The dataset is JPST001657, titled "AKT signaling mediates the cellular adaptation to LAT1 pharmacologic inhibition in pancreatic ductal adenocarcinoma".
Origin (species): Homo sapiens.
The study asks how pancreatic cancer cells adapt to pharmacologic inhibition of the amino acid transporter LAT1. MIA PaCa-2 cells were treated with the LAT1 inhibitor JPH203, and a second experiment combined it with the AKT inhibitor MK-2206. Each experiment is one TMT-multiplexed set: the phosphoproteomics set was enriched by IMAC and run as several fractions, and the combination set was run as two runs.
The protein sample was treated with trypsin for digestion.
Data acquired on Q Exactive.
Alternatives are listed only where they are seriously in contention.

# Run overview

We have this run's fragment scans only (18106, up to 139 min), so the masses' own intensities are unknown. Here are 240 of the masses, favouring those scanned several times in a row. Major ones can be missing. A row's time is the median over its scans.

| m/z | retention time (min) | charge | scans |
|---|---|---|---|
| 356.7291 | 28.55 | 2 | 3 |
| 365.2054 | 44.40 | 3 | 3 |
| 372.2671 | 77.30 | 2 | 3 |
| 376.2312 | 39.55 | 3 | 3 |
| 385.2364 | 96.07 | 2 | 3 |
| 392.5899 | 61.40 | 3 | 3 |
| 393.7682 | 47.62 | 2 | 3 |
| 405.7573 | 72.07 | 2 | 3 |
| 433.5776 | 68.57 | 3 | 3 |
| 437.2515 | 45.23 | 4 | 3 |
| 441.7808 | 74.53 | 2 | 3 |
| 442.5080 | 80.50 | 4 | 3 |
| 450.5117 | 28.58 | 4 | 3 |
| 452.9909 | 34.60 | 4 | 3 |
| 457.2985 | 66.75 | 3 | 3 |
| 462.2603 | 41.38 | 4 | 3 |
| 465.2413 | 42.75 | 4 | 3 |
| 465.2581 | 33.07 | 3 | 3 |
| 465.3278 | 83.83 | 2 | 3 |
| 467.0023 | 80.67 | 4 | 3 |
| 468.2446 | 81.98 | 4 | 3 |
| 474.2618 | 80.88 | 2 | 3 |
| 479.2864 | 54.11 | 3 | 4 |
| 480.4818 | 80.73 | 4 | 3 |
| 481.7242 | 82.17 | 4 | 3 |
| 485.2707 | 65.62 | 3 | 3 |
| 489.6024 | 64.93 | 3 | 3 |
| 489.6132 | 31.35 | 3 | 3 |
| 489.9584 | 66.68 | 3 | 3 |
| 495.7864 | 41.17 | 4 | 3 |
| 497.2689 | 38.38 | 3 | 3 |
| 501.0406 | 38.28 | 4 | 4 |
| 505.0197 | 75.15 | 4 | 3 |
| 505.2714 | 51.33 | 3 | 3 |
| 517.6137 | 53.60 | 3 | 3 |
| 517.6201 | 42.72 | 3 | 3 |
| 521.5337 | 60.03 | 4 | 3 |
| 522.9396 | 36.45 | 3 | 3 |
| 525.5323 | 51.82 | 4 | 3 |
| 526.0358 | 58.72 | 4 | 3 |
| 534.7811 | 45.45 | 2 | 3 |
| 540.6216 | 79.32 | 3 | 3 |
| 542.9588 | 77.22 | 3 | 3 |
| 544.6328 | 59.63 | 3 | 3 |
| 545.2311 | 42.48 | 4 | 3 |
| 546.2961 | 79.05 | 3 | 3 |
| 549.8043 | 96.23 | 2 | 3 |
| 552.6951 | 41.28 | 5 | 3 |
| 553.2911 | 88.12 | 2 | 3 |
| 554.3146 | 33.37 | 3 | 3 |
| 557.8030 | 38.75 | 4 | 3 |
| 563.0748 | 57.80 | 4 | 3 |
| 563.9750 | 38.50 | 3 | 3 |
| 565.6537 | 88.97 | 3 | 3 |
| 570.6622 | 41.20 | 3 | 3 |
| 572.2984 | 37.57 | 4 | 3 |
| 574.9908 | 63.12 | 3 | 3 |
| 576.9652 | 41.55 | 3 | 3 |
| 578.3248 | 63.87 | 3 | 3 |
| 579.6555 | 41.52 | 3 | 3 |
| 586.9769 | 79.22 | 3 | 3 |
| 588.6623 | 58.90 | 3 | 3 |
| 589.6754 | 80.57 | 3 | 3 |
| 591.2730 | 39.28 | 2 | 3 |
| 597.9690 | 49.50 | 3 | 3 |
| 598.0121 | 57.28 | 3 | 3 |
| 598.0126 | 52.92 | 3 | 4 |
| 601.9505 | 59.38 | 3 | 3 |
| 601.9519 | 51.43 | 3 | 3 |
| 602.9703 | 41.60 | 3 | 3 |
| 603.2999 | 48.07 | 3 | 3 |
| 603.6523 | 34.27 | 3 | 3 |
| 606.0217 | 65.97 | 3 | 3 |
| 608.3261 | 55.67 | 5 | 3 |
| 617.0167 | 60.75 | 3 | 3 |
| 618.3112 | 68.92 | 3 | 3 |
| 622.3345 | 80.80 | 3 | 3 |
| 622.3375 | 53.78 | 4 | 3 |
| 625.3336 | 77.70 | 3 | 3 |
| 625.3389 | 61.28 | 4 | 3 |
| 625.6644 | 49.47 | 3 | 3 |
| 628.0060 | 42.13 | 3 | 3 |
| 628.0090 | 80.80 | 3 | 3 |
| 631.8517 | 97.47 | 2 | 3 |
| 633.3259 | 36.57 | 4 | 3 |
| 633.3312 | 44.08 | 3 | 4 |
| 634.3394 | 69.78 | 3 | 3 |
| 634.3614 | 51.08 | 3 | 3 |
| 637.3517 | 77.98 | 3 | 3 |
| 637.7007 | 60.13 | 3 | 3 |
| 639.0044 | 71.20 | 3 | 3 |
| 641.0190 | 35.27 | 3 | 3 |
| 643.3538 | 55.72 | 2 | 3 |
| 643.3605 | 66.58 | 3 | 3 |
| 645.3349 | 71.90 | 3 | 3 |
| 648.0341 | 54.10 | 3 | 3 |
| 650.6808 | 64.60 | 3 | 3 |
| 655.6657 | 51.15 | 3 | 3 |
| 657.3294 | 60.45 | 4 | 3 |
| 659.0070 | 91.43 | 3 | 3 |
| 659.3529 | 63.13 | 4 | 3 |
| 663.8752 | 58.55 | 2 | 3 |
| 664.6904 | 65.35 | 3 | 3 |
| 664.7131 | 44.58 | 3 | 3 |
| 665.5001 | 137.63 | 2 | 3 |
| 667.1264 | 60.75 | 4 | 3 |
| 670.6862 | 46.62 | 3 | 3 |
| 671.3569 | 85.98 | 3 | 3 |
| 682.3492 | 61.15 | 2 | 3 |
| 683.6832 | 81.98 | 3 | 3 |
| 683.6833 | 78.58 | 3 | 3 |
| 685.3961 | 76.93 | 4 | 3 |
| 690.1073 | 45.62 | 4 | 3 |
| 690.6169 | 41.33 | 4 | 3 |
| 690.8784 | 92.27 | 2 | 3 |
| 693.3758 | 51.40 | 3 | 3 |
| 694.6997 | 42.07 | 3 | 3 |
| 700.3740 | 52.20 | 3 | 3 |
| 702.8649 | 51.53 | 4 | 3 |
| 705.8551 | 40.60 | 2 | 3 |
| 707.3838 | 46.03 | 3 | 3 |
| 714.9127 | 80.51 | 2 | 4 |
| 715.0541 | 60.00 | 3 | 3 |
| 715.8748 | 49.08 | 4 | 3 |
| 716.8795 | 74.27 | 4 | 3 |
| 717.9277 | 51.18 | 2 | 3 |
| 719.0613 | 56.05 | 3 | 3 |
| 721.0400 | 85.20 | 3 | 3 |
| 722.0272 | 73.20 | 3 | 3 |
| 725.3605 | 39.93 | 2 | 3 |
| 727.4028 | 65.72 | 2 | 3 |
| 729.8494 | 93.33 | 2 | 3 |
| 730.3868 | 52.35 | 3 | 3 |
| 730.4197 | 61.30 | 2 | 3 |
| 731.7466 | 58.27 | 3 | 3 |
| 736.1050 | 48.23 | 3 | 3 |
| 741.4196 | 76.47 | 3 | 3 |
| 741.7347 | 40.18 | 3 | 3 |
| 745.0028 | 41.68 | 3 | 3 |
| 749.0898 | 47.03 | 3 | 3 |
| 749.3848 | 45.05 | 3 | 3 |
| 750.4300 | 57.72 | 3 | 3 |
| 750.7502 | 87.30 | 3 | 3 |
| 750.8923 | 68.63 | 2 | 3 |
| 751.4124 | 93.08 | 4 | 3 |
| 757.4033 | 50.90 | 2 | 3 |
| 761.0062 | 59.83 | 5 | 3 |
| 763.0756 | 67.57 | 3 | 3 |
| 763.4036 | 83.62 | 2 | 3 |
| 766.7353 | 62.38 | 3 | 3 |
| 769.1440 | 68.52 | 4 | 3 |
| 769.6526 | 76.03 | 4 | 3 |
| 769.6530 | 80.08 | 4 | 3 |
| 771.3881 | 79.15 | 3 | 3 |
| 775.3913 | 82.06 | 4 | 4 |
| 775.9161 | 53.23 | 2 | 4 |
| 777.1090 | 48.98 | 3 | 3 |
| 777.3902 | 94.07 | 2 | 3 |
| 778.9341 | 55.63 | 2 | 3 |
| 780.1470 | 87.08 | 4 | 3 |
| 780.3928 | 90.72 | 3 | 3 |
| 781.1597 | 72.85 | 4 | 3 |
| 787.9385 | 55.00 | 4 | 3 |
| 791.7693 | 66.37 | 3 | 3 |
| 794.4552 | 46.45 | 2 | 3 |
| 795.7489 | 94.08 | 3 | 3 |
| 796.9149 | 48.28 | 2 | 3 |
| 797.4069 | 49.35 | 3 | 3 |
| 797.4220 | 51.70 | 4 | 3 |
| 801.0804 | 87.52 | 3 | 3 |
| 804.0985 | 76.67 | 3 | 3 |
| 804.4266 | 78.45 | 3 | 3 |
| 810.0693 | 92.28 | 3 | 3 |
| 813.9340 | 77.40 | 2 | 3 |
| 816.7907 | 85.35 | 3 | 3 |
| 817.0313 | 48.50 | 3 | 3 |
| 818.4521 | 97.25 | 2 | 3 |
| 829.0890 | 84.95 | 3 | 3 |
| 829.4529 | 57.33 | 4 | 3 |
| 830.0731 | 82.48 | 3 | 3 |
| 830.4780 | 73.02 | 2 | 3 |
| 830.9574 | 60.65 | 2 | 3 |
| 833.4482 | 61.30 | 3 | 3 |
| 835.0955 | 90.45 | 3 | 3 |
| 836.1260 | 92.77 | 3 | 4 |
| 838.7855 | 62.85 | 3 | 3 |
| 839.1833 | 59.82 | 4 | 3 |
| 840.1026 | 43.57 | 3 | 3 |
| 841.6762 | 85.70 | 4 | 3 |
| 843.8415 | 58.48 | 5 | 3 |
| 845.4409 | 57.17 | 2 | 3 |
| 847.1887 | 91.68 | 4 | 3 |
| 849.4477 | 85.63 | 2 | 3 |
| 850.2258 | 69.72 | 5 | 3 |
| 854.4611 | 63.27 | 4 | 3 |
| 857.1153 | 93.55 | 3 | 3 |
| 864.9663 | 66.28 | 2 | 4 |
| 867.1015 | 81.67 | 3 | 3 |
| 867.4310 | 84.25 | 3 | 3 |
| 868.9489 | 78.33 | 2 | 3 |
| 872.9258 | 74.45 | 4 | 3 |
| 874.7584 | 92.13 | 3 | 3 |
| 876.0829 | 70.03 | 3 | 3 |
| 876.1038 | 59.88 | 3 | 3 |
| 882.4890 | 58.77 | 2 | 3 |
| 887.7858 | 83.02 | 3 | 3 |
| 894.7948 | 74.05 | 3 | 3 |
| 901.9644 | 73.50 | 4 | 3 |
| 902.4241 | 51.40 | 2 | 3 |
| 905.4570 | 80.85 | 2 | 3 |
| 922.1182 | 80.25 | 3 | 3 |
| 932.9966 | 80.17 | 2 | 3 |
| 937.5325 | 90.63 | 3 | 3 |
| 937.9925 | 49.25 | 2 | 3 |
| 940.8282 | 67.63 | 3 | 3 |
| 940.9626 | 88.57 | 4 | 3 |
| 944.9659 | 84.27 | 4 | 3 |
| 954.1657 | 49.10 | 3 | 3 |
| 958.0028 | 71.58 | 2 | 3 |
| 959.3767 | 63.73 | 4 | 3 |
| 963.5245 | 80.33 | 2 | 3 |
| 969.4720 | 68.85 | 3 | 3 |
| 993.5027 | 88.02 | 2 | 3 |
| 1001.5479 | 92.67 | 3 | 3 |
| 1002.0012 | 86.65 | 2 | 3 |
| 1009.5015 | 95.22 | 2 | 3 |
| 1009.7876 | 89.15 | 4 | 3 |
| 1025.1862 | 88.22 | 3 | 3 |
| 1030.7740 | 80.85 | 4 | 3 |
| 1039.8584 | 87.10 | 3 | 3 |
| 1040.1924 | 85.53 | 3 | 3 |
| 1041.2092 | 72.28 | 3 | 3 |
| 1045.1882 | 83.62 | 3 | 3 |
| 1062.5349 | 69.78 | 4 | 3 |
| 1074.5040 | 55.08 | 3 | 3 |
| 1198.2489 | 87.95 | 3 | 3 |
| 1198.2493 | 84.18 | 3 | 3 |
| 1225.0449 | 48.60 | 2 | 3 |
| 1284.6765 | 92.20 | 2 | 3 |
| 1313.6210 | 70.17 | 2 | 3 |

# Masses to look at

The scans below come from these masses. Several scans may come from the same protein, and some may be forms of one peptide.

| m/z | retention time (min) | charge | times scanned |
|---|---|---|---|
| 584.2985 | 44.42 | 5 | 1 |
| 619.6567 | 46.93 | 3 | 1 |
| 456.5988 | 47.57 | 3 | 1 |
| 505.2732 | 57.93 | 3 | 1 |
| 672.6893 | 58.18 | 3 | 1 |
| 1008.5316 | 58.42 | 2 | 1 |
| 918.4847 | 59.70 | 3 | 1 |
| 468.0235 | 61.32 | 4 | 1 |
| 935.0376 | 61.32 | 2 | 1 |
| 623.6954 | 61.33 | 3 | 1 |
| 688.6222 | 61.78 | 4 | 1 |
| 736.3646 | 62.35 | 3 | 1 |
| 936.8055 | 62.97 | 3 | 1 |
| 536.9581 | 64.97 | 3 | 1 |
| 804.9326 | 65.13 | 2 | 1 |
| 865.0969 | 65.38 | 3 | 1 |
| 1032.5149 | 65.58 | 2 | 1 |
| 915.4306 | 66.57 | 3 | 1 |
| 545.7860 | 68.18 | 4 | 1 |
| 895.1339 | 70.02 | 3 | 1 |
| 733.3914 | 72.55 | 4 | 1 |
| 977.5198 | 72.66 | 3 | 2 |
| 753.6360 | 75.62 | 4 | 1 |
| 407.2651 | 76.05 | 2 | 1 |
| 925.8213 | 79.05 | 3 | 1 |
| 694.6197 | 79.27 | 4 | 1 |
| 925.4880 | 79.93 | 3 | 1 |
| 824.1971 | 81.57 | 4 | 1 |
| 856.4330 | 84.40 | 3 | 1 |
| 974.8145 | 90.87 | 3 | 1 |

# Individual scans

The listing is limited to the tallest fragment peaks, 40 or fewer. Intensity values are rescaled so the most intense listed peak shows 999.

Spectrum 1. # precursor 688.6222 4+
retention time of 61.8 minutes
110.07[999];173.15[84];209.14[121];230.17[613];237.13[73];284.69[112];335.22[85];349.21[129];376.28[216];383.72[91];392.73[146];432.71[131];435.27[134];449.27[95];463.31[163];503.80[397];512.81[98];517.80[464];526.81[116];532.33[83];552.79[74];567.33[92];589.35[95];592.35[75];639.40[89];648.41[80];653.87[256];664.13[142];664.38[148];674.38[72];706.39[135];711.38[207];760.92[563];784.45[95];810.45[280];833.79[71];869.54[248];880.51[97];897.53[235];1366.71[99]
Assigned peaks: 376.28: y1 +K[TMT6plex], 463.31: y2 +S, 592.35: y3 +E, 706.39: y4 +N, 532.33: y5²⁺ +K[TMT6plex], 589.35: y6²⁺ +N, 653.87: y7²⁺ +E, 711.38: y8²⁺ +D, 760.92: y9²⁺ +V, 810.45: y10²⁺ +V, 284.69: b3-H3PO4²⁺, 349.21: b4-H3PO4²⁺, 784.45: b5-H3PO4, 392.73: b5-H3PO4²⁺, 432.71: b5-H2O²⁺, 897.53: b6-H3PO4, 449.27: b6-H3PO4²⁺, 517.80: b7-H3PO4²⁺, 567.33: b8-H3PO4²⁺, 674.38: b10-H3PO4²⁺, 664.13: p-H3PO4⁴⁺, 209.14: internal-HV-CO, 237.13: internal-HV, 110.07: immonium H, 230.17: intact tag, 664.38: p-H3PO4⁴⁺ isotope
Best match: [TMT6plex]-RLS[Phospho]ESLHVVDENK[TMT6plex]NESK[TMT6plex]
Reliability: 98%

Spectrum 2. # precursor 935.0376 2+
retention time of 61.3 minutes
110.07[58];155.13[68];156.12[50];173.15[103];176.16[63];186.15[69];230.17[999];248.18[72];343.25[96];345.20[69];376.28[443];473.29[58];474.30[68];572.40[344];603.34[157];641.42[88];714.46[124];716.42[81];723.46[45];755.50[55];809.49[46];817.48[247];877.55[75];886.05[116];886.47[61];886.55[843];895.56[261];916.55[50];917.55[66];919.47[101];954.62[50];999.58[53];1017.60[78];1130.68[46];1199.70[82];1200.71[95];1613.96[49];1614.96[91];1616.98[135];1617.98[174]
Assigned peaks: 376.28: y1 +K[TMT6plex], 572.40: y3 +PV, 345.20: b1 +[TMT6plex]-D, 817.48: b3 +K[TMT6plex]D, 916.55: b4 +V, 1017.60: b5 +T, 1130.68: b6 +L, 641.42: y4-H3PO4, 954.62: y7-H3PO4, 999.58: b5-H2O, 1199.70: b7-H3PO4, 886.05: p-H3PO4²⁺, 230.17: intact tag, 1200.71: b7-H3PO4 isotope
Best match: [TMT6plex]-DK[TMT6plex]DVTLS[Phospho]PVK[TMT6plex]
Reliability: 99%

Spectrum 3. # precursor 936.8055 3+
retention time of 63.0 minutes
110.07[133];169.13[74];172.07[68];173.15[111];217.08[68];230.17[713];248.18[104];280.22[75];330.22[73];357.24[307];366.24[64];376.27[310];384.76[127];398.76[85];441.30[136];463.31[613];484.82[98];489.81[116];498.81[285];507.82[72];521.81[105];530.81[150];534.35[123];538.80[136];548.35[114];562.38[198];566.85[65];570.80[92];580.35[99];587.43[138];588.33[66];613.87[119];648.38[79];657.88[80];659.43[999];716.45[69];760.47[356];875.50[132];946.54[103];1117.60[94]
Assigned peaks: 376.27: y1 +K[TMT6plex], 463.31: y2 +S, 562.38: y3 +V, 659.43: y4 +P, 330.22: y4²⁺, 760.47: y5 +T, 875.50: y6 +D, 946.54: y7 +A, 1117.60: y9 +GN, 587.43: b1 +[TMT6plex]-K[TMT6plex], 357.24: b3-H3PO4²⁺, 530.81: b6-H3PO4²⁺, 570.80: b6-H2O²⁺, 580.35: b7-H3PO4²⁺, 172.07: internal-GN, 217.08: internal-SE, 230.17: intact tag
Best match: [TMT6plex]-K[TMT6plex]GS[Phospho]M[Oxidation]ISVMSSEGNADTPVSK[TMT6plex]
Reliability: 50%
Could also be: [TMT6plex]-K[TMT6plex]GSM[Oxidation]IS[Phospho]VMSSEGNADTPVSK[TMT6plex] - 45%
These differ only in where the modification sits.

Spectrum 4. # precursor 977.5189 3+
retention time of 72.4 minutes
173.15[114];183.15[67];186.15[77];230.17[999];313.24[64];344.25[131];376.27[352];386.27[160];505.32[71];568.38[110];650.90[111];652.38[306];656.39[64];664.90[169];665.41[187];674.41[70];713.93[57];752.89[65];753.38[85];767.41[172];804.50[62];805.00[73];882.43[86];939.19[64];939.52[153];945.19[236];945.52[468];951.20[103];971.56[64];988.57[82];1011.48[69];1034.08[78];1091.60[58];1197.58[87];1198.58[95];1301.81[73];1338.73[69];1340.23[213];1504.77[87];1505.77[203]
Assigned peaks: 376.27: y1 +K[TMT6plex], 505.32: y2 +E, 652.38: y3 +F, 767.41: y4 +D, 882.43: y5 +D, 1011.48: y6 +E, 1197.58: y8 +SV, 1504.77: y11 +PPL, 752.89: y11²⁺, 386.27: b1 +[TMT6plex]-R, 753.38: b4 +LS[Phospho]S, 568.38: b3-H3PO4, 664.90: b9-H3PO4²⁺, 230.17: intact tag, 665.41: b9-H3PO4²⁺ isotope, 1198.58: y8 isotope
Best match: [TMT6plex]-RLS[Phospho]SASTGK[TMT6plex]PPLSVEDDFEK[TMT6plex]
Reliability: 50%
Could also be: [TMT6plex]-RLSS[Phospho]ASTGK[TMT6plex]PPLSVEDDFEK[TMT6plex] - 25%; [TMT6plex]-RLSSAS[Phospho]TGK[TMT6plex]PPLSVEDDFEK[TMT6plex] - 15%; [TMT6plex]-RLSSAST[Phospho]GK[TMT6plex]PPLSVEDDFEK[TMT6plex] - 10%
These differ only in where the modification sits.

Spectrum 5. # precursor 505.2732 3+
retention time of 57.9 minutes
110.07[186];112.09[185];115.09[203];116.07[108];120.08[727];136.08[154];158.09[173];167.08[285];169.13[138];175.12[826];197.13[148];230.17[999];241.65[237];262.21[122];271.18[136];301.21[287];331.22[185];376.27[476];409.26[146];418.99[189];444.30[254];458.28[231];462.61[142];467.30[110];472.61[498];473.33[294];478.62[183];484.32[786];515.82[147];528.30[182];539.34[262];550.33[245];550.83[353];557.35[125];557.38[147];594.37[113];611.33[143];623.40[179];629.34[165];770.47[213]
Assigned peaks: 175.12: y1 +R, 484.32: y4 +PVI, 301.21: b1 +[TMT6plex]-A, 158.09: y1-NH3, 271.18: y2-NH3, 467.30: y4-NH3, 623.40: y5-NH3, 770.47: y6-NH3, 528.30: b4-H3PO4, 629.34: b5-H3PO4, 472.61: p-H3PO4³⁺, 169.13: internal-PV-CO, 197.13: internal-PV, 112.09: immonium R-NH3, 120.08: immonium F, 230.17: intact tag
Best match: [TMT6plex]-ASS[Phospho]ATFRPVIR
Reliability: 45%
Could also be: [TMT6plex]-AS[Phospho]SATFRPVIR - 45%; [TMT6plex]-ASSAT[Phospho]FRPVIR - 5%
These differ only in where the modification sits.

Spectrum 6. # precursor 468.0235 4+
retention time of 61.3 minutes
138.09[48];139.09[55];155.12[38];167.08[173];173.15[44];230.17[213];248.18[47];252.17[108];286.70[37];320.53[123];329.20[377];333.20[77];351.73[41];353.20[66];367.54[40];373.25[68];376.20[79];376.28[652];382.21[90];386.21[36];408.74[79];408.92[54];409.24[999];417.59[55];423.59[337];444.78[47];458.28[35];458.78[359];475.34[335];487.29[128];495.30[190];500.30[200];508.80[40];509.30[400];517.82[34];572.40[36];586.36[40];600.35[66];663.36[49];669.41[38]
Assigned peaks: 376.28: y1 +K[TMT6plex], 475.34: y2 +V, 572.40: y3 +P, 286.70: y3²⁺, 351.73: b2²⁺ +[TMT6plex]-DK[TMT6plex], 409.24: b3²⁺ +D, 458.78: b4²⁺ +V, 509.30: b5²⁺ +T, 500.30: b5-H2O²⁺, 600.35: b7-H3PO4²⁺, 230.17: intact tag
Best match: [TMT6plex]-DK[TMT6plex]DVTLS[Phospho]PVK[TMT6plex]
Reliability: 70%
Could also be: [TMT6plex]-DK[TMT6plex]DVT[Phospho]LSPVK[TMT6plex] - 30%
These differ only in where the modification sits.

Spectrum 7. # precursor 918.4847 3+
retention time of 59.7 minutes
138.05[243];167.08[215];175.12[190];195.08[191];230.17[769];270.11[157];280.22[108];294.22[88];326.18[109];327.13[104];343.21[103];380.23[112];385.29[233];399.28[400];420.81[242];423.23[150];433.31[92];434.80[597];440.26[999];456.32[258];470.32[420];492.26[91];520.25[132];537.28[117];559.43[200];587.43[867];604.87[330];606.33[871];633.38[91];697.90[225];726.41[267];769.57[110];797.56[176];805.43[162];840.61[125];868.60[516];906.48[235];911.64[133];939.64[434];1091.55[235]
Assigned peaks: 175.12: y1 +R, 343.21: y3 +PA, 440.26: y4 +P, 587.43: b1 +[TMT6plex]-K[TMT6plex], 294.22: b1²⁺, 797.56: b3 +PL, 399.28: b3²⁺, 868.60: b4 +A, 434.80: b4²⁺, 939.64: b5 +A, 470.32: b5²⁺, 604.87: b8²⁺ +PGD, 633.38: b9²⁺ +G, 697.90: b10²⁺ +E, 726.41: b11²⁺ +G, 326.18: y3-NH3, 423.23: y4-NH3, 606.33: y6-H3PO4, 805.43: y8-H3PO4, 906.48: y9-H3PO4, 1091.55: y11-H3PO4, 559.43: a1, 769.57: a3, 840.61: a4, 911.64: a5, 270.11: internal-PGD, 327.13: internal-PGDG, 230.17: intact tag
Best match: [TMT6plex]-K[TMT6plex]PLAAPGDGEGLGQTAQPS[Phospho]PPAR
Reliability: 99%

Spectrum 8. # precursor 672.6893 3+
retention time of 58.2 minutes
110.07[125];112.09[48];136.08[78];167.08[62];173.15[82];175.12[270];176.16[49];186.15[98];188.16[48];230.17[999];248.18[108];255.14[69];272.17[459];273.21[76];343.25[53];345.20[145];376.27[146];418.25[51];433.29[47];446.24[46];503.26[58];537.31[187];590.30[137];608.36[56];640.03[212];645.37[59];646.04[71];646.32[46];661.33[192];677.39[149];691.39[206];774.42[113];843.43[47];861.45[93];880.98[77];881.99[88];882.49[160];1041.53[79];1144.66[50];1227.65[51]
Assigned peaks: 175.12: y1 +R, 272.17: y2 +P, 345.20: b1 +[TMT6plex]-D, 446.24: b2 +T, 503.26: b3 +G, 590.30: b4 +S, 661.33: b5 +A, 774.42: b6 +L, 861.45: b7 +S, 691.39: b9²⁺ +YK[TMT6plex], 255.14: y2-NH3, 537.31: y5-H3PO4, 1144.66: y8-H3PO4, 843.43: b7-H2O, 418.25: a2, 640.03: p-H3PO4³⁺, 608.36: internal-SYK[TMT6plex], 112.09: immonium R-NH3, 136.08: immonium Y, 230.17: intact tag
Best match: [TMT6plex]-DTGSALSYK[TMT6plex]PVS[Phospho]PR
Reliability: 99%

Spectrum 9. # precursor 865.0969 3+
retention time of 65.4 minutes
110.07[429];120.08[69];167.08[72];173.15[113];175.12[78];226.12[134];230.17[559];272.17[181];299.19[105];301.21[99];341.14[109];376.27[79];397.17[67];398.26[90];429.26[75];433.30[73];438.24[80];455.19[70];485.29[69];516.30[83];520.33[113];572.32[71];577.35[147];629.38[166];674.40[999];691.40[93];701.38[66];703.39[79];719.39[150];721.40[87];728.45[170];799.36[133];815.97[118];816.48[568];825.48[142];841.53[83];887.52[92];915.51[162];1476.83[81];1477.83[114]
Assigned peaks: 376.27: y1 +K[TMT6plex], 433.30: y2 +G, 520.33: y3 +S, 577.35: y4 +G, 674.40: y5 +P, 397.17: b1 +[TMT6plex]-S[Phospho], 398.26: b2-H3PO4, 485.29: b3-H3PO4, 572.32: b4-H3PO4, 719.39: b5-H3PO4, 799.36: b5-H2O, 915.51: b7-H3PO4, 226.12: internal-PQ, 341.14: internal-PQD, 455.19: internal-PQDN, 110.07: immonium H, 120.08: immonium F, 230.17: intact tag
Best match: [TMT6plex]-S[Phospho]VSSFPVPQDNVDTHPGSGK[TMT6plex]
Reliability: 98%

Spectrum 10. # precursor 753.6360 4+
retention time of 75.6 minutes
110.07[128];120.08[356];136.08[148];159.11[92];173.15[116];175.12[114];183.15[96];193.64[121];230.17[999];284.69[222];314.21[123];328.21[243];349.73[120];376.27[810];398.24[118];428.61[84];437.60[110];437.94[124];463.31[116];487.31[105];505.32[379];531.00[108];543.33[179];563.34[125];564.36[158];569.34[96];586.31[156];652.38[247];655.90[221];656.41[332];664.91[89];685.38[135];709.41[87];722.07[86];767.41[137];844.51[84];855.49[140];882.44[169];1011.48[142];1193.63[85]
Assigned peaks: 376.27: y1 +K[TMT6plex], 505.32: y2 +E, 652.38: y3 +F, 767.41: y4 +D, 882.44: y5 +D, 1011.48: y6 +E, 193.64: b1²⁺ +[TMT6plex]-R, 487.31: y2-H2O, 284.69: b3-H3PO4²⁺, 328.21: b4-H3PO4²⁺, 664.91: b9-H3PO4²⁺, 120.08: immonium F, 230.17: intact tag
Best match: [TMT6plex]-RLS[Phospho]SASTGK[TMT6plex]PPLS[Phospho]VEDDFEK[TMT6plex] picked at isotope +1
Reliability: 75%
Could also be: [TMT6plex]-RLSS[Phospho]ASTGK[TMT6plex]PPLS[Phospho]VEDDFEK[TMT6plex] picked at isotope +1 - 10%
These differ only in where the modification sits.

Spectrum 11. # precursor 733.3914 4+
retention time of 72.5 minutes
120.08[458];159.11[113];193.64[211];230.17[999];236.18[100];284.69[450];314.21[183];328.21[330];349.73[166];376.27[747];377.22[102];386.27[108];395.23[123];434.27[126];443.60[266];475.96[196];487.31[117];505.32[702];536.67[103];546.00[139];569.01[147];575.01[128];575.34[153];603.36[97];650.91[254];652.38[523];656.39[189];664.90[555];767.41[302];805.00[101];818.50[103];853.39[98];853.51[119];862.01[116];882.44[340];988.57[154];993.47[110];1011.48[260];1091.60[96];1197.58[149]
Assigned peaks: 376.27: y1 +K[TMT6plex], 505.32: y2 +E, 652.38: y3 +F, 767.41: y4 +D, 882.44: y5 +D, 1011.48: y6 +E, 1197.58: y8 +SV, 386.27: b1 +[TMT6plex]-R, 193.64: b1²⁺, 487.31: y2-H2O, 993.47: y6-H2O, 284.69: b3-H3PO4²⁺, 328.21: b4-H3PO4²⁺, 664.90: b9-H3PO4²⁺, 818.50: b12-H3PO4²⁺, 862.01: b13-H3PO4²⁺, 395.23: internal-PPLS, 603.36: internal-STGK[TMT6plex], 120.08: immonium F, 230.17: intact tag
Best match: [TMT6plex]-RLS[Phospho]SASTGK[TMT6plex]PPLSVEDDFEK[TMT6plex]
Reliability: 90%
Could also be: [TMT6plex]-RLSS[Phospho]ASTGK[TMT6plex]PPLSVEDDFEK[TMT6plex] - 5%
These differ only in where the modification sits.

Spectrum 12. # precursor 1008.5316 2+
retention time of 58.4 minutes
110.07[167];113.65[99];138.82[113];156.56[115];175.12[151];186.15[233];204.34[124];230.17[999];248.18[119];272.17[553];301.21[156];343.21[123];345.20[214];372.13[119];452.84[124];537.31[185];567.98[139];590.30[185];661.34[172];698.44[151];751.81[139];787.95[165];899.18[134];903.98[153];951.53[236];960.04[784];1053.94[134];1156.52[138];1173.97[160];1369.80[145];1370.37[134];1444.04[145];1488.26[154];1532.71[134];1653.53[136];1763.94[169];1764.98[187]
Same neutral mass as scan 8, in a different charge state and at about the same time. Recurring here: that scan's b1, b4, b5, y1 and y2.
Assigned peaks: 175.12: y1 +R, 272.17: y2 +P, 345.20: b1 +[TMT6plex]-D, 590.30: b4 +TGS, 661.34: b5 +A, 537.31: y5-H3PO4, 230.17: intact tag
Best match: [TMT6plex]-DTGSALSYK[TMT6plex]PVS[Phospho]PR
Reliability: 85%

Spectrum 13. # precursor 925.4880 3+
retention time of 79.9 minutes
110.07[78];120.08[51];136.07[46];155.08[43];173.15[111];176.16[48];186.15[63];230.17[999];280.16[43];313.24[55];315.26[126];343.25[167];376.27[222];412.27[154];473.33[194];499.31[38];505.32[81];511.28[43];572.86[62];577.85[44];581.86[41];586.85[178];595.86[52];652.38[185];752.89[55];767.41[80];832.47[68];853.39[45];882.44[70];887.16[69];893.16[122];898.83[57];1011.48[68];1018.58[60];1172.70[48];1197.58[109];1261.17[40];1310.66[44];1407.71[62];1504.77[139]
Against scan 11, the neutral mass is about 156.09 Da lighter. The peaks in common include scan 11's y1, y2, y3, y4, y5, y6 and y8.
Assigned peaks: 376.27: y1 +K[TMT6plex], 505.32: y2 +E, 652.38: y3 +F, 767.41: y4 +D, 882.44: y5 +D, 1011.48: y6 +E, 1197.58: y8 +SV, 1310.66: y9 +L, 1407.71: y10 +P, 1504.77: y11 +P, 752.89: y11²⁺, 343.25: b1 +[TMT6plex]-L, 412.27: b2-H3PO4, 499.31: b3-H3PO4, 1172.70: b8-H3PO4, 586.85: b8-H3PO4²⁺, 315.26: a1, 120.08: immonium F, 230.17: intact tag
Best match: [TMT6plex]-LS[Phospho]SASTGK[TMT6plex]PPLSVEDDFEK[TMT6plex]
Reliability: 70%
Could also be: [TMT6plex]-LSS[Phospho]ASTGK[TMT6plex]PPLSVEDDFEK[TMT6plex] - 15%; [TMT6plex]-LSSAS[Phospho]TGK[TMT6plex]PPLSVEDDFEK[TMT6plex] - 10%; [TMT6plex]-LSSAST[Phospho]GK[TMT6plex]PPLSVEDDFEK[TMT6plex] - 5%
These differ only in where the modification sits.

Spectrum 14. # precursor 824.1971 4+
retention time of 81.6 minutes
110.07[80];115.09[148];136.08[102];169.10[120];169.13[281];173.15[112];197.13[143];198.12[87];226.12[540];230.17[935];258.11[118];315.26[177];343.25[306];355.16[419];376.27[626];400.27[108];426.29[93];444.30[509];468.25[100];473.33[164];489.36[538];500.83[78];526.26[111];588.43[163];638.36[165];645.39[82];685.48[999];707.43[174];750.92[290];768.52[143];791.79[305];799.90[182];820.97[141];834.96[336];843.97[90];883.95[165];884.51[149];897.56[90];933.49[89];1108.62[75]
Assigned peaks: 376.27: y1 +K[TMT6plex], 489.36: y2 +L, 588.43: y3 +V, 685.48: y4 +P, 343.25: b1 +[TMT6plex]-L, 444.30: b2 +T, 883.95: b14²⁺, 933.49: b15²⁺ +V, 768.52: y5-CH4SO, 897.56: y6-CH4SO, 426.29: b2-H2O, 707.43: b5-H3PO4, 638.36: b10-H3PO4²⁺, 750.92: b12-H3PO4²⁺, 834.96: b14-H3PO4²⁺, 315.26: a1, 169.10: internal-PA, 169.13: internal-PV-CO, 197.13: internal-PV, 198.12: internal-PQ-CO, 226.12: internal-PQ, 258.11: internal-QE, 355.16: internal-EPQ, 468.25: internal-PQEL, 230.17: intact tag
Best match: [TMT6plex]-LTPPS[Phospho]PVRSEPQPAVPQELEM[Oxidation]PVLK[TMT6plex]
Reliability: 85%

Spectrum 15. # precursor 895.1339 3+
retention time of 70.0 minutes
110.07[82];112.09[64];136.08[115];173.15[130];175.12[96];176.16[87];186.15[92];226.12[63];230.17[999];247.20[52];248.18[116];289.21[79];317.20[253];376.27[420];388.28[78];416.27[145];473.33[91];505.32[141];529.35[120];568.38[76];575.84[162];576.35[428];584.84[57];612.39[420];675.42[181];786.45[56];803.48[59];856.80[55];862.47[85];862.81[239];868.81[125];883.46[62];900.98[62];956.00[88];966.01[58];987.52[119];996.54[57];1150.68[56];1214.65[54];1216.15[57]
Assigned peaks: 376.27: y1 +K[TMT6plex], 505.32: y2 +E, 576.35: y3 +A, 675.42: y4 +V, 803.48: y5 +Q, 987.52: y16²⁺, 317.20: b1 +[TMT6plex]-S, 416.27: b2 +V, 529.35: b3 +L, 786.45: y5-NH3, 612.39: b4-H3PO4, 1150.68: b9-H3PO4, 575.84: b9-H3PO4²⁺, 956.00: b16-H3PO4²⁺, 289.21: a1, 388.28: a2, 862.47: p-H3PO4³⁺, 112.09: immonium R-NH3, 230.17: intact tag, 862.81: p-H3PO4³⁺ isotope
Best match: [TMT6plex]-SVLT[Phospho]PLRGDVASC[Carbamidomethyl]NTQVAEK[TMT6plex]
Reliability: 98%

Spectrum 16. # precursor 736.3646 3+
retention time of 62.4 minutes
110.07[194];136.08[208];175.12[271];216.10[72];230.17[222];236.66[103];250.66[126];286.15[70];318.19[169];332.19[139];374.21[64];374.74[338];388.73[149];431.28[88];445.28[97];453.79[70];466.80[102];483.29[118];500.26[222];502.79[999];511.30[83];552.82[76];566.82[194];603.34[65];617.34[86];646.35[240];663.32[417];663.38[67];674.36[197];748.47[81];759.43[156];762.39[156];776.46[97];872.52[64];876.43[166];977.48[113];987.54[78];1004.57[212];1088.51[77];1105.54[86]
Assigned peaks: 175.12: y1 +R, 374.21: y3 +AQ, 250.66: b2²⁺ +[TMT6plex]-RN, 663.38: b3 +Y, 332.19: b3²⁺, 776.46: b4 +I, 388.73: b4²⁺, 445.28: b5²⁺ +L, 1004.57: b6 +D, 502.79: b6²⁺, 566.82: b7²⁺ +Q, 617.34: b8²⁺ +T, 674.36: b9²⁺ +N, 286.15: y2-NH3, 500.26: y5-H3PO4, 663.32: y6-H3PO4, 762.39: y7-H3PO4, 876.43: y8-H3PO4, 977.48: y9-H3PO4, 1105.54: y10-H3PO4, 483.29: b2-NH3, 646.35: b3-NH3, 759.43: b4-NH3, 872.52: b5-NH3, 987.54: b6-NH3, 748.47: a4, 216.10: internal-TN, 136.08: immonium Y, 230.17: intact tag
Best match: [TMT6plex]-RNYILDQTNVYGS[Phospho]AQR
Reliability: 99%

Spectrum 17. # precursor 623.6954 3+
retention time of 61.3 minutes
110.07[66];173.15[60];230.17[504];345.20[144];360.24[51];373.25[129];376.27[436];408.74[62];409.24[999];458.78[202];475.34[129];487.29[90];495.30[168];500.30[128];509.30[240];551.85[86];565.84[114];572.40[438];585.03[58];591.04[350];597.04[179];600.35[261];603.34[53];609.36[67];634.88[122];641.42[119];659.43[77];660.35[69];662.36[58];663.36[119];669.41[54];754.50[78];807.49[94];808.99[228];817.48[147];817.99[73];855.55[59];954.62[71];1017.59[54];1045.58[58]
The same neutral mass as scan 2, at another charge and at about the same time. The peaks in common include scan 2's b1, b3, b5, y1 and y3.
Assigned peaks: 376.27: y1 +K[TMT6plex], 475.34: y2 +V, 572.40: y3 +P, 345.20: b1 +[TMT6plex]-D, 817.48: b3 +K[TMT6plex]D, 409.24: b3²⁺, 458.78: b4²⁺ +V, 1017.59: b5 +T, 509.30: b5²⁺, 565.84: b6²⁺ +L, 641.42: y4-H3PO4, 754.50: y5-H3PO4, 855.55: y6-H3PO4, 954.62: y7-H3PO4, 500.30: b5-H2O²⁺, 600.35: b7-H3PO4²⁺, 591.04: p-H3PO4³⁺, 230.17: intact tag
Best match: [TMT6plex]-DK[TMT6plex]DVTLS[Phospho]PVK[TMT6plex]
Reliability: 99%

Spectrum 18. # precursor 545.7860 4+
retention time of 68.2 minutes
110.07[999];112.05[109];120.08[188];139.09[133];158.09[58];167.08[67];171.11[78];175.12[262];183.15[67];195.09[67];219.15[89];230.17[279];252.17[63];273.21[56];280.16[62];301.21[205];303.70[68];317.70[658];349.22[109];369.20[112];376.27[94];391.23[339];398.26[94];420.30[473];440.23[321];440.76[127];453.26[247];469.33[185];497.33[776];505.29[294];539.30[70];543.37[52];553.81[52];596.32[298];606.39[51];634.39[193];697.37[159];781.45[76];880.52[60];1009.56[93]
Assigned peaks: 175.12: y1 +R, 369.20: y3 +GH, 440.23: y4 +A, 539.30: y5 +V, 596.32: y6 +G, 697.37: y7 +T, 301.21: b1 +[TMT6plex]-A, 398.26: b2 +P, 497.33: b3 +V, 634.39: b4 +H, 317.70: b4²⁺, 781.45: b5 +F, 391.23: b5²⁺, 880.52: b6 +V, 440.76: b6²⁺, 1009.56: b7 +E, 505.29: b7²⁺, 553.81: b8²⁺ +P, 158.09: y1-NH3, 273.21: a1, 469.33: a3, 606.39: a4, 171.11: internal-VA, 195.09: internal-GH, 110.07: immonium H, 120.08: immonium F, 230.17: intact tag
Best match: [TMT6plex]-APVHFVEPLS[Phospho]PTGVAGHR
Reliability: 98%

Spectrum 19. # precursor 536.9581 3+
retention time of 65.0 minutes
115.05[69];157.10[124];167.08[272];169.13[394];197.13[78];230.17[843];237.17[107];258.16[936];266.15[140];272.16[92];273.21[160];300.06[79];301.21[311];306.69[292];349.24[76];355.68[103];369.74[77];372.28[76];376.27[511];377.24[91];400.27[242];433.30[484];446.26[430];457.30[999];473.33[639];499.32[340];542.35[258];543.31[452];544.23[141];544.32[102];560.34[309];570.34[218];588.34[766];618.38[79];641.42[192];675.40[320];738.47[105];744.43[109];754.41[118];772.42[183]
Assigned peaks: 376.27: y1 +K[TMT6plex], 433.30: y2 +G, 618.38: y4 +GQ, 675.40: y5 +G, 377.24: b1 +[TMT6plex]-F, 544.23: b2 +S[Phospho], 544.32: y3-NH3, 446.26: b2-H3PO4, 543.31: b3-H3PO4, 349.24: a1, 230.17: intact tag
Best match: [TMT6plex]-FS[Phospho]PPPVGGQGK[TMT6plex]
Reliability: 98%

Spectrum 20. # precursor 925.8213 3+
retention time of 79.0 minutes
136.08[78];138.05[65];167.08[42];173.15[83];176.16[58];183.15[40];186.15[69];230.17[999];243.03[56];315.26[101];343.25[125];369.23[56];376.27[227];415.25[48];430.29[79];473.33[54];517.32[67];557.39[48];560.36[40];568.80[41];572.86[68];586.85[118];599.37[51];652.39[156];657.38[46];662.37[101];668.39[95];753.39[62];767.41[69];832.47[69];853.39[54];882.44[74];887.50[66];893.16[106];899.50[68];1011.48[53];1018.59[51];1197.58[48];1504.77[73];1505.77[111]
Assigned peaks: 376.27: y1 +K[TMT6plex], 652.39: y3 +FE, 767.41: y4 +D, 882.44: y5 +D, 1011.48: y6 +E, 1197.58: y8 +SV, 1504.77: y11 +PPL, 343.25: b1 +[TMT6plex]-L, 430.29: b2 +S, 517.32: b3 +S, 657.38: b5-H3PO4, 586.85: b8-H3PO4²⁺, 315.26: a1, 230.17: intact tag, 1505.77: y11 isotope
Best match: [TMT6plex]-LSSAS[Phospho]TGK[TMT6plex]PPLSVEDDFEK[TMT6plex] picked at isotope +1
Reliability: 75%
Could also be: [TMT6plex]-LSSAST[Phospho]GK[TMT6plex]PPLSVEDDFEK[TMT6plex] picked at isotope +1 - 15%; [TMT6plex]-LSS[Phospho]ASTGK[TMT6plex]PPLSVEDDFEK[TMT6plex] picked at isotope +1 - 5%
These differ only in where the modification sits.

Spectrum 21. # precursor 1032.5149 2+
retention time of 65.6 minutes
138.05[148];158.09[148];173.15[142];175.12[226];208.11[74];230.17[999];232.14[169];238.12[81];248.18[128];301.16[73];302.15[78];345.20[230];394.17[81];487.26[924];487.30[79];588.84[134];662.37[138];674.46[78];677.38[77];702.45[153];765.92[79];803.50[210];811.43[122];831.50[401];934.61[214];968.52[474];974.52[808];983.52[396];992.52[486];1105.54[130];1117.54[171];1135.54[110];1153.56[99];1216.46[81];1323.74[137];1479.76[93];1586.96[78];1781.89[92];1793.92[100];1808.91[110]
Assigned peaks: 175.12: y1 +R, 232.14: y2 +G, 487.26: y5 +PAS, 345.20: b1 +[TMT6plex]-D, 702.45: b2 +K[TMT6plex], 831.50: b3 +E, 1323.74: b7, 662.37: b7²⁺, 158.09: y1-NH3, 301.16: y3-H2O, 302.15: y3-NH3, 1135.54: y11-H3PO4, 811.43: y13-H3PO4²⁺, 674.46: a2, 803.50: a3, 983.52: p-H3PO4²⁺, 230.17: intact tag
Best match: [TMT6plex]-DK[TMT6plex]EPFTFSS[Phospho]PASGR
Reliability: 95%

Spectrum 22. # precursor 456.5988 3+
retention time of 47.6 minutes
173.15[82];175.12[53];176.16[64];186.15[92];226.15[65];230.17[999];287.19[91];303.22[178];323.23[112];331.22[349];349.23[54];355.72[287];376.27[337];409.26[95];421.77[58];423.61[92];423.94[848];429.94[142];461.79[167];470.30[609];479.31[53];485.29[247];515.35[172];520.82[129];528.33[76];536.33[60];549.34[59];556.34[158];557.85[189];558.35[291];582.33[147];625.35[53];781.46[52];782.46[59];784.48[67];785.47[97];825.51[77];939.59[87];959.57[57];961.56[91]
Assigned peaks: 376.27: y1 +K[TMT6plex], 323.23: y3²⁺ +LR, 331.22: b1 +[TMT6plex]-T, 485.29: b3 +PG, 515.35: y2-NH3, 421.77: y6-H3PO4²⁺, 939.59: y7-H3PO4, 470.30: y7-H3PO4²⁺, 625.35: b5-H3PO4, 303.22: a1, 423.94: p-H3PO4³⁺, 230.17: intact tag
Best match: [TMT6plex]-TPGAS[Phospho]LRK[TMT6plex]
Reliability: 99%

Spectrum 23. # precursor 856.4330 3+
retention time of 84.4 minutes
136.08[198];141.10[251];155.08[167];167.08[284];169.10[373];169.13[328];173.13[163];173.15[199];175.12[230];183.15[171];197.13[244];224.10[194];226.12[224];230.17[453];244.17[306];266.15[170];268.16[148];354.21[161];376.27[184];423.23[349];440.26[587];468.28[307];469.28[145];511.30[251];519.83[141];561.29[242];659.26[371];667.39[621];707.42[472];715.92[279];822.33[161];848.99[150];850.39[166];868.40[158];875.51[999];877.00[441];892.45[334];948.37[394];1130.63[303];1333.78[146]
Assigned peaks: 175.12: y1 +R, 440.26: y4 +PPA, 511.30: y5 +A, 707.42: y7 +PV, 354.21: y7²⁺, 875.51: y9 +PA, 1130.63: y12 +PSA, 659.26: b3 +[TMT6plex]-S[Phospho]FD, 822.33: b4 +Y, 423.23: y4-NH3, 561.29: b3-H3PO4, 868.40: b6-H3PO4, 948.37: b6-H2O, 141.10: internal-AP-CO, 155.08: internal-GP, 169.10: internal-AP, 169.13: internal-PV-CO, 197.13: internal-PV, 266.15: internal-PAP, 268.16: internal-APV, 136.08: immonium Y, 230.17: intact tag
Best match: [TMT6plex]-S[Phospho]FDYGSLSLTGPSAPAPVAPPAR
Reliability: 90%

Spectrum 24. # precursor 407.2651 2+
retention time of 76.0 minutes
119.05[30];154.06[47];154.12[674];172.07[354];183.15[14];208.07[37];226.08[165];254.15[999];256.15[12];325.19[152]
Assigned peaks: -
Best match: none found

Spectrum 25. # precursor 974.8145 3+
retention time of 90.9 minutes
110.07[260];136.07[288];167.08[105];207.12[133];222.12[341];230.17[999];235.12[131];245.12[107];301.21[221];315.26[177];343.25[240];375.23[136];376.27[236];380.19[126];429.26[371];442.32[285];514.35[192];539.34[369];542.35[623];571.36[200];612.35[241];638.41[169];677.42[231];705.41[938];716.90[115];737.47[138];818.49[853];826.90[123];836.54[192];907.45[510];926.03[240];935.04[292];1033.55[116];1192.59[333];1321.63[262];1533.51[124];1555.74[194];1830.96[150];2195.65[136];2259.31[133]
Assigned peaks: 375.23: y3 +LSR, 907.45: y8, 1192.59: y11 +GLD, 1321.63: y12 +E, 1555.74: y14 +PH, 826.90: y15²⁺ +P, 301.21: b1 +[TMT6plex]-A, 429.26: b2 +Q, 542.35: b3 +L, 705.41: b4 +Y, 818.49: b5 +L, 245.12: y2-NH3, 514.35: a3, 677.42: a4, 207.12: internal-PH-CO, 235.12: internal-PH, 110.07: immonium H, 136.07: immonium Y, 230.17: intact tag
Best match: [TMT6plex]-AQLYLPSTS[Phospho]PPHEGLDGFAQELSR
Reliability: 55%
Could also be: [TMT6plex]-AQLYLPS[Phospho]TSPPHEGLDGFAQELSR - 20%; [TMT6plex]-AQLYLPST[Phospho]SPPHEGLDGFAQELSR - 15%
These differ only in where the modification sits.

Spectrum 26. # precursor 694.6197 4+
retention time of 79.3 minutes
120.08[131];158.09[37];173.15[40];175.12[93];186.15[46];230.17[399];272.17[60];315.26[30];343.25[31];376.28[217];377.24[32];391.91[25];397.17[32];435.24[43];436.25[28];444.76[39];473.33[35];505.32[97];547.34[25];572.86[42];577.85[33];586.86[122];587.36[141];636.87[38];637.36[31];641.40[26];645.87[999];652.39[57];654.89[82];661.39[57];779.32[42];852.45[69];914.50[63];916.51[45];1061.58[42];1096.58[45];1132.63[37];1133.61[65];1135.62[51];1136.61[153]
Assigned peaks: 376.28: y1 +K[TMT6plex], 505.32: y2 +E, 652.39: y3 +F, 343.25: b1 +[TMT6plex]-L, 586.86: b8-H3PO4²⁺, 315.26: a1, 120.08: immonium F, 230.17: intact tag, 587.36: b8-H3PO4²⁺ isotope
Best match: [TMT6plex]-LS[Phospho]SASTGK[TMT6plex]PPLSVEDDFEK[TMT6plex] picked at isotope +1
Reliability: 20%
Could also be: [TMT6plex]-LSS[Phospho]ASTGK[TMT6plex]PPLSVEDDFEK[TMT6plex] picked at isotope +1 - 20%; [TMT6plex]-LSSAS[Phospho]TGK[TMT6plex]PPLSVEDDFEK[TMT6plex] picked at isotope +1 - 20%; [TMT6plex]-LSSAST[Phospho]GK[TMT6plex]PPLSVEDDFEK[TMT6plex] picked at isotope +1 - 15%
These differ only in where the modification sits.

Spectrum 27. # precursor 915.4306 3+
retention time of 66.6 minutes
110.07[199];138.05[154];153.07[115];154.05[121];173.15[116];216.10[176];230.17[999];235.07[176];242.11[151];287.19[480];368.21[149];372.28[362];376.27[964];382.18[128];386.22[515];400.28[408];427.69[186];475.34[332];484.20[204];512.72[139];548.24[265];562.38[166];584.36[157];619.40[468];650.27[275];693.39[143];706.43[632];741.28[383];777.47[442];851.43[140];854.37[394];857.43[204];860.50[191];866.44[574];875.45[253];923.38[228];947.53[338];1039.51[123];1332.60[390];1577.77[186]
Assigned peaks: 376.27: y1 +K[TMT6plex], 475.34: y2 +V, 562.38: y3 +S, 619.40: y4 +G, 706.43: y5 +S, 777.47: y6 +A, 484.20: b2 +[TMT6plex]-SS[Phospho], 741.28: b4 +PC[Carbamidomethyl], 854.37: b5 +L, 860.50: y7-CH4SO, 947.53: y8-CH4SO, 386.22: b2-H3PO4, 923.38: b6-H2O, 216.10: internal-SQ, 235.07: internal-SM[Oxidation], 230.17: intact tag
Best match: [TMT6plex]-SS[Phospho]PC[Carbamidomethyl]LSTASQMSSVSM[Oxidation]ASGSVK[TMT6plex] picked at isotope +1
Reliability: 50%
Could also be: [TMT6plex]-SS[Phospho]PC[Carbamidomethyl]LSTASQM[Oxidation]SSVSMASGSVK[TMT6plex] picked at isotope +1 - 30%; [TMT6plex]-S[Phospho]SPC[Carbamidomethyl]LSTASQMSSVSM[Oxidation]ASGSVK[TMT6plex] picked at isotope +1 - 10%
These differ only in where the modification sits.

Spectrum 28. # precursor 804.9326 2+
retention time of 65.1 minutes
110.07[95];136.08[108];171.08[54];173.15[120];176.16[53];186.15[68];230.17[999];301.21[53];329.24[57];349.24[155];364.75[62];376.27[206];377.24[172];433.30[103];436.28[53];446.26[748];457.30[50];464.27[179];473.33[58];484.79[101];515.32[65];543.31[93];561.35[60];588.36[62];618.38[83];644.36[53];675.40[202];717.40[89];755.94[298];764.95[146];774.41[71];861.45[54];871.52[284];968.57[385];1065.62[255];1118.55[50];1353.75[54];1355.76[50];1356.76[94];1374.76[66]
The same neutral mass as scan 19, in a different charge state and at about the same time. The peaks in common include that scan's b1, y1, y2, y4 and y5.
Assigned peaks: 376.27: y1 +K[TMT6plex], 433.30: y2 +G, 561.35: y3 +Q, 618.38: y4 +G, 675.40: y5 +G, 871.52: y7 +PV, 968.57: y8 +P, 484.79: y8²⁺, 1065.62: y9 +P, 377.24: b1 +[TMT6plex]-F, 446.26: b2-H3PO4, 543.31: b3-H3PO4, 349.24: a1, 755.94: p-H3PO4²⁺, 230.17: intact tag
Best match: [TMT6plex]-FS[Phospho]PPPVGGQGK[TMT6plex]
Reliability: 99%

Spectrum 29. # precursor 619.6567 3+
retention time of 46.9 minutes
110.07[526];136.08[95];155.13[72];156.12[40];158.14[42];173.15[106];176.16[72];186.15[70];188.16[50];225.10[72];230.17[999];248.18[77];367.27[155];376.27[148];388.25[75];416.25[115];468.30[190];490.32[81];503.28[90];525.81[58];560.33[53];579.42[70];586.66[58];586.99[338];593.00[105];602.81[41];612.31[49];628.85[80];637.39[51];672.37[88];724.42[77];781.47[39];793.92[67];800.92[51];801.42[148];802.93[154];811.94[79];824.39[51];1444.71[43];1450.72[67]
Assigned peaks: 376.27: y1 +K[TMT6plex], 367.27: y2²⁺ +K[TMT6plex], 468.30: y4²⁺ +SD, 525.81: y5²⁺ +D, 416.25: b1 +[TMT6plex]-W, 503.28: b2 +S, 560.33: y6-H3PO4²⁺, 628.85: y7-H3PO4²⁺, 672.37: y8-H3PO4²⁺, 824.39: b5-H3PO4, 388.25: a1, 586.99: p-H3PO4³⁺, 225.10: internal-SH, 110.07: immonium H, 230.17: intact tag
Best match: [TMT6plex]-WSHS[Phospho]DSDK[TMT6plex]K[TMT6plex]
Reliability: 98%

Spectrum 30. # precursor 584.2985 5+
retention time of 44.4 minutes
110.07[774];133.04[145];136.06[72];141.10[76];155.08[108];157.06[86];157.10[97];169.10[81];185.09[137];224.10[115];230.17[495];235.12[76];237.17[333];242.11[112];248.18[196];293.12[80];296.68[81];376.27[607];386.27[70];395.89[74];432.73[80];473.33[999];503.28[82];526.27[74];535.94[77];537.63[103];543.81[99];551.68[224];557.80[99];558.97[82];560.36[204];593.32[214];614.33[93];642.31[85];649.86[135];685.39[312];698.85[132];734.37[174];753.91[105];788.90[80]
Assigned peaks: 376.27: y1 +K[TMT6plex], 473.33: y2 +P, 237.17: y2²⁺, 560.36: y3 +S, 386.27: b1 +[TMT6plex]-R, 642.31: b9²⁺, 698.85: b10²⁺ +L, 734.37: b11²⁺ +A, 296.68: b3-H3PO4²⁺, 557.80: b8-H3PO4²⁺, 593.32: b9-H3PO4²⁺, 649.86: b10-H3PO4²⁺, 685.39: b11-H3PO4²⁺, 753.91: b12-H3PO4²⁺, 141.10: internal-PA-CO, 155.08: internal-PG, 157.10: internal-PS-CO, 169.10: internal-PA, 185.09: internal-PS, 224.10: internal-SPG-H2O, 235.12: internal-HP, 242.11: internal-SPG, 110.07: immonium H, 133.04: immonium C(cam), 230.17: intact tag
Best match: [TMT6plex]-RHS[Phospho]ASNLHALAHPAPSPGSC[Carbamidomethyl]SPK[TMT6plex]
Reliability: 90%
Could also be: [TMT6plex]-RHSAS[Phospho]NLHALAHPAPSPGSC[Carbamidomethyl]SPK[TMT6plex] - 10%
These differ only in where the modification sits.

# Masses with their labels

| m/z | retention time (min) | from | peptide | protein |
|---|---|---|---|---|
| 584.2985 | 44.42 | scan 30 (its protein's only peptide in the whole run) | [TMT6plex]-RHS[Phospho]ASNLHALAHPAPSPGSC[Carbamidomethyl]SPK[TMT6plex] (site uncertain) | ZFP36L2 (rests on one peptide) |
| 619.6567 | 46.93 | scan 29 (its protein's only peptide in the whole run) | [TMT6plex]-WSHS[Phospho]DSDK[TMT6plex]K[TMT6plex] | CIR1 (rests on one peptide) |
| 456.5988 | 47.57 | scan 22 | [TMT6plex]-TPGAS[Phospho]LRK[TMT6plex] | NF1 |
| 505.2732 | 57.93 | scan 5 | [TMT6plex]-ASS[Phospho]ATFRPVIR (site uncertain) | CEP170B |
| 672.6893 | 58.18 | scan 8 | [TMT6plex]-DTGSALSYK[TMT6plex]PVS[Phospho]PR | HIVEP3 |
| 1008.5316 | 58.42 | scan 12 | [TMT6plex]-DTGSALSYK[TMT6plex]PVS[Phospho]PR | HIVEP3 |
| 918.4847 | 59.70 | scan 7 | [TMT6plex]-K[TMT6plex]PLAAPGDGEGLGQTAQPS[Phospho]PPAR | CEP170B |
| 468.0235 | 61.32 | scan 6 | [TMT6plex]-DK[TMT6plex]DVTLS[Phospho]PVK[TMT6plex] (site uncertain) | BOD1L1 |
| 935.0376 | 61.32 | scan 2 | [TMT6plex]-DK[TMT6plex]DVTLS[Phospho]PVK[TMT6plex] | BOD1L1 |
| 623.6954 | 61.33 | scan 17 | [TMT6plex]-DK[TMT6plex]DVTLS[Phospho]PVK[TMT6plex] | BOD1L1 |
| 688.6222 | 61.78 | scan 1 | [TMT6plex]-RLS[Phospho]ESLHVVDENK[TMT6plex]NESK[TMT6plex] | BOD1L1 |
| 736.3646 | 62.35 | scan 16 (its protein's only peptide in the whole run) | [TMT6plex]-RNYILDQTNVYGS[Phospho]AQR | HNRNPUL1 (rests on one peptide) |
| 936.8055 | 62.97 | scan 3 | [TMT6plex]-K[TMT6plex]GS[Phospho]M[Oxidation]ISVMSSEGNADTPVSK[TMT6plex] (site uncertain) | NF1 |
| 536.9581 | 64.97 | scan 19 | [TMT6plex]-FS[Phospho]PPPVGGQGK[TMT6plex] | TANC2 |
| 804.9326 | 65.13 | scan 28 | [TMT6plex]-FS[Phospho]PPPVGGQGK[TMT6plex] | TANC2 |
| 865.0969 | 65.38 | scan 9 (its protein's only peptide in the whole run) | [TMT6plex]-S[Phospho]VSSFPVPQDNVDTHPGSGK[TMT6plex] | ATG16L1 (rests on one peptide) |
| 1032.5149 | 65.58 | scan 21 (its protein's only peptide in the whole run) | [TMT6plex]-DK[TMT6plex]EPFTFSS[Phospho]PASGR | TAF2 (rests on one peptide) |
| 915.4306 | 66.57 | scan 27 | [TMT6plex]-SS[Phospho]PC[Carbamidomethyl]LSTASQMSSVSM[Oxidation]ASGSVK[TMT6plex] picked at isotope +1 (site uncertain) | CAMSAP1 |
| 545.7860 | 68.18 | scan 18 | [TMT6plex]-APVHFVEPLS[Phospho]PTGVAGHR | CAMSAP1 |
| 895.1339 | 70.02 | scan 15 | [TMT6plex]-SVLT[Phospho]PLRGDVASC[Carbamidomethyl]NTQVAEK[TMT6plex] | ZC3H11A |
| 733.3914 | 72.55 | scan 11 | [TMT6plex]-RLS[Phospho]SASTGK[TMT6plex]PPLSVEDDFEK[TMT6plex] (site uncertain) | ZC3H11A (or a close relative) |
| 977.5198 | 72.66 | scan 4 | [TMT6plex]-RLS[Phospho]SASTGK[TMT6plex]PPLSVEDDFEK[TMT6plex] (site uncertain) | ZC3H11A (or a close relative) |
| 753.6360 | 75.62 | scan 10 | [TMT6plex]-RLS[Phospho]SASTGK[TMT6plex]PPLS[Phospho]VEDDFEK[TMT6plex] picked at isotope +1 (site uncertain) | ZC3H11A (or a close relative) |
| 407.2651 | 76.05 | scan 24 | unknown | - |
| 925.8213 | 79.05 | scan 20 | [TMT6plex]-LSSAS[Phospho]TGK[TMT6plex]PPLSVEDDFEK[TMT6plex] picked at isotope +1 (site uncertain) | ZC3H11A (or a close relative) |
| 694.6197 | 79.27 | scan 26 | [TMT6plex]-LS[Phospho]SASTGK[TMT6plex]PPLSVEDDFEK[TMT6plex] picked at isotope +1 (only a guess) | ZC3H11A (or a close relative), if the peptide is right |
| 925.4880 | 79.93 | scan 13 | [TMT6plex]-LS[Phospho]SASTGK[TMT6plex]PPLSVEDDFEK[TMT6plex] (site uncertain) | ZC3H11A (or a close relative) |
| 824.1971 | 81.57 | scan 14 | [TMT6plex]-LTPPS[Phospho]PVRSEPQPAVPQELEM[Oxidation]PVLK[TMT6plex] | PPP1R35 |
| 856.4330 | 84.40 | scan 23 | [TMT6plex]-S[Phospho]FDYGSLSLTGPSAPAPVAPPAR | HIVEP3 |
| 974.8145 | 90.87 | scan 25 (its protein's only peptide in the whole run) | [TMT6plex]-AQLYLPSTS[Phospho]PPHEGLDGFAQELSR (site uncertain) | CNTROB (rests on one peptide) |

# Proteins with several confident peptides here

- Scans 1, 2, 6 and 17: 2 peptides of Biorientation of chromosomes in cell division protein 1-like 1 (BOD1L1, Q8NFC6). These scans cover residues 633-649 and 1525-1534 of its 3051 residues.
- Scans 3 and 22: 2 peptides of Neurofibromin (NF1, P21359). These scans cover residues 653-660 and 874-893 of its 2839 residues.
- Scans 4, 10, 11, 13, 15 and 20: 3 peptides of Zinc finger CCCH domain-containing protein 11A (ZC3H11A, O75152). These scans cover residues 576-595 and 756-775 of its 810 residues. 2 of the peptides could also come from a close relative. Scan 26 may belong here too.
- Scans 5 and 7: 2 peptides of Centrosomal protein of 170 kDa protein B (CEP170B, Q9Y4F5). These scans cover residues 603-613 and 811-833 of its 1589 residues.
- Scans 8, 12 and 23: 2 peptides of Transcription factor HIVEP3 (HIVEP3, Q5T1R4). These scans cover residues 1012-1034 and 1953-1966 of its 2406 residues.
- Scans 18 and 27: 2 peptides of Calmodulin-regulated spectrin-associated protein 1 (CAMSAP1, Q5T5Y3). These scans cover residues 792-813 and 1071-1088 of its 1602 residues.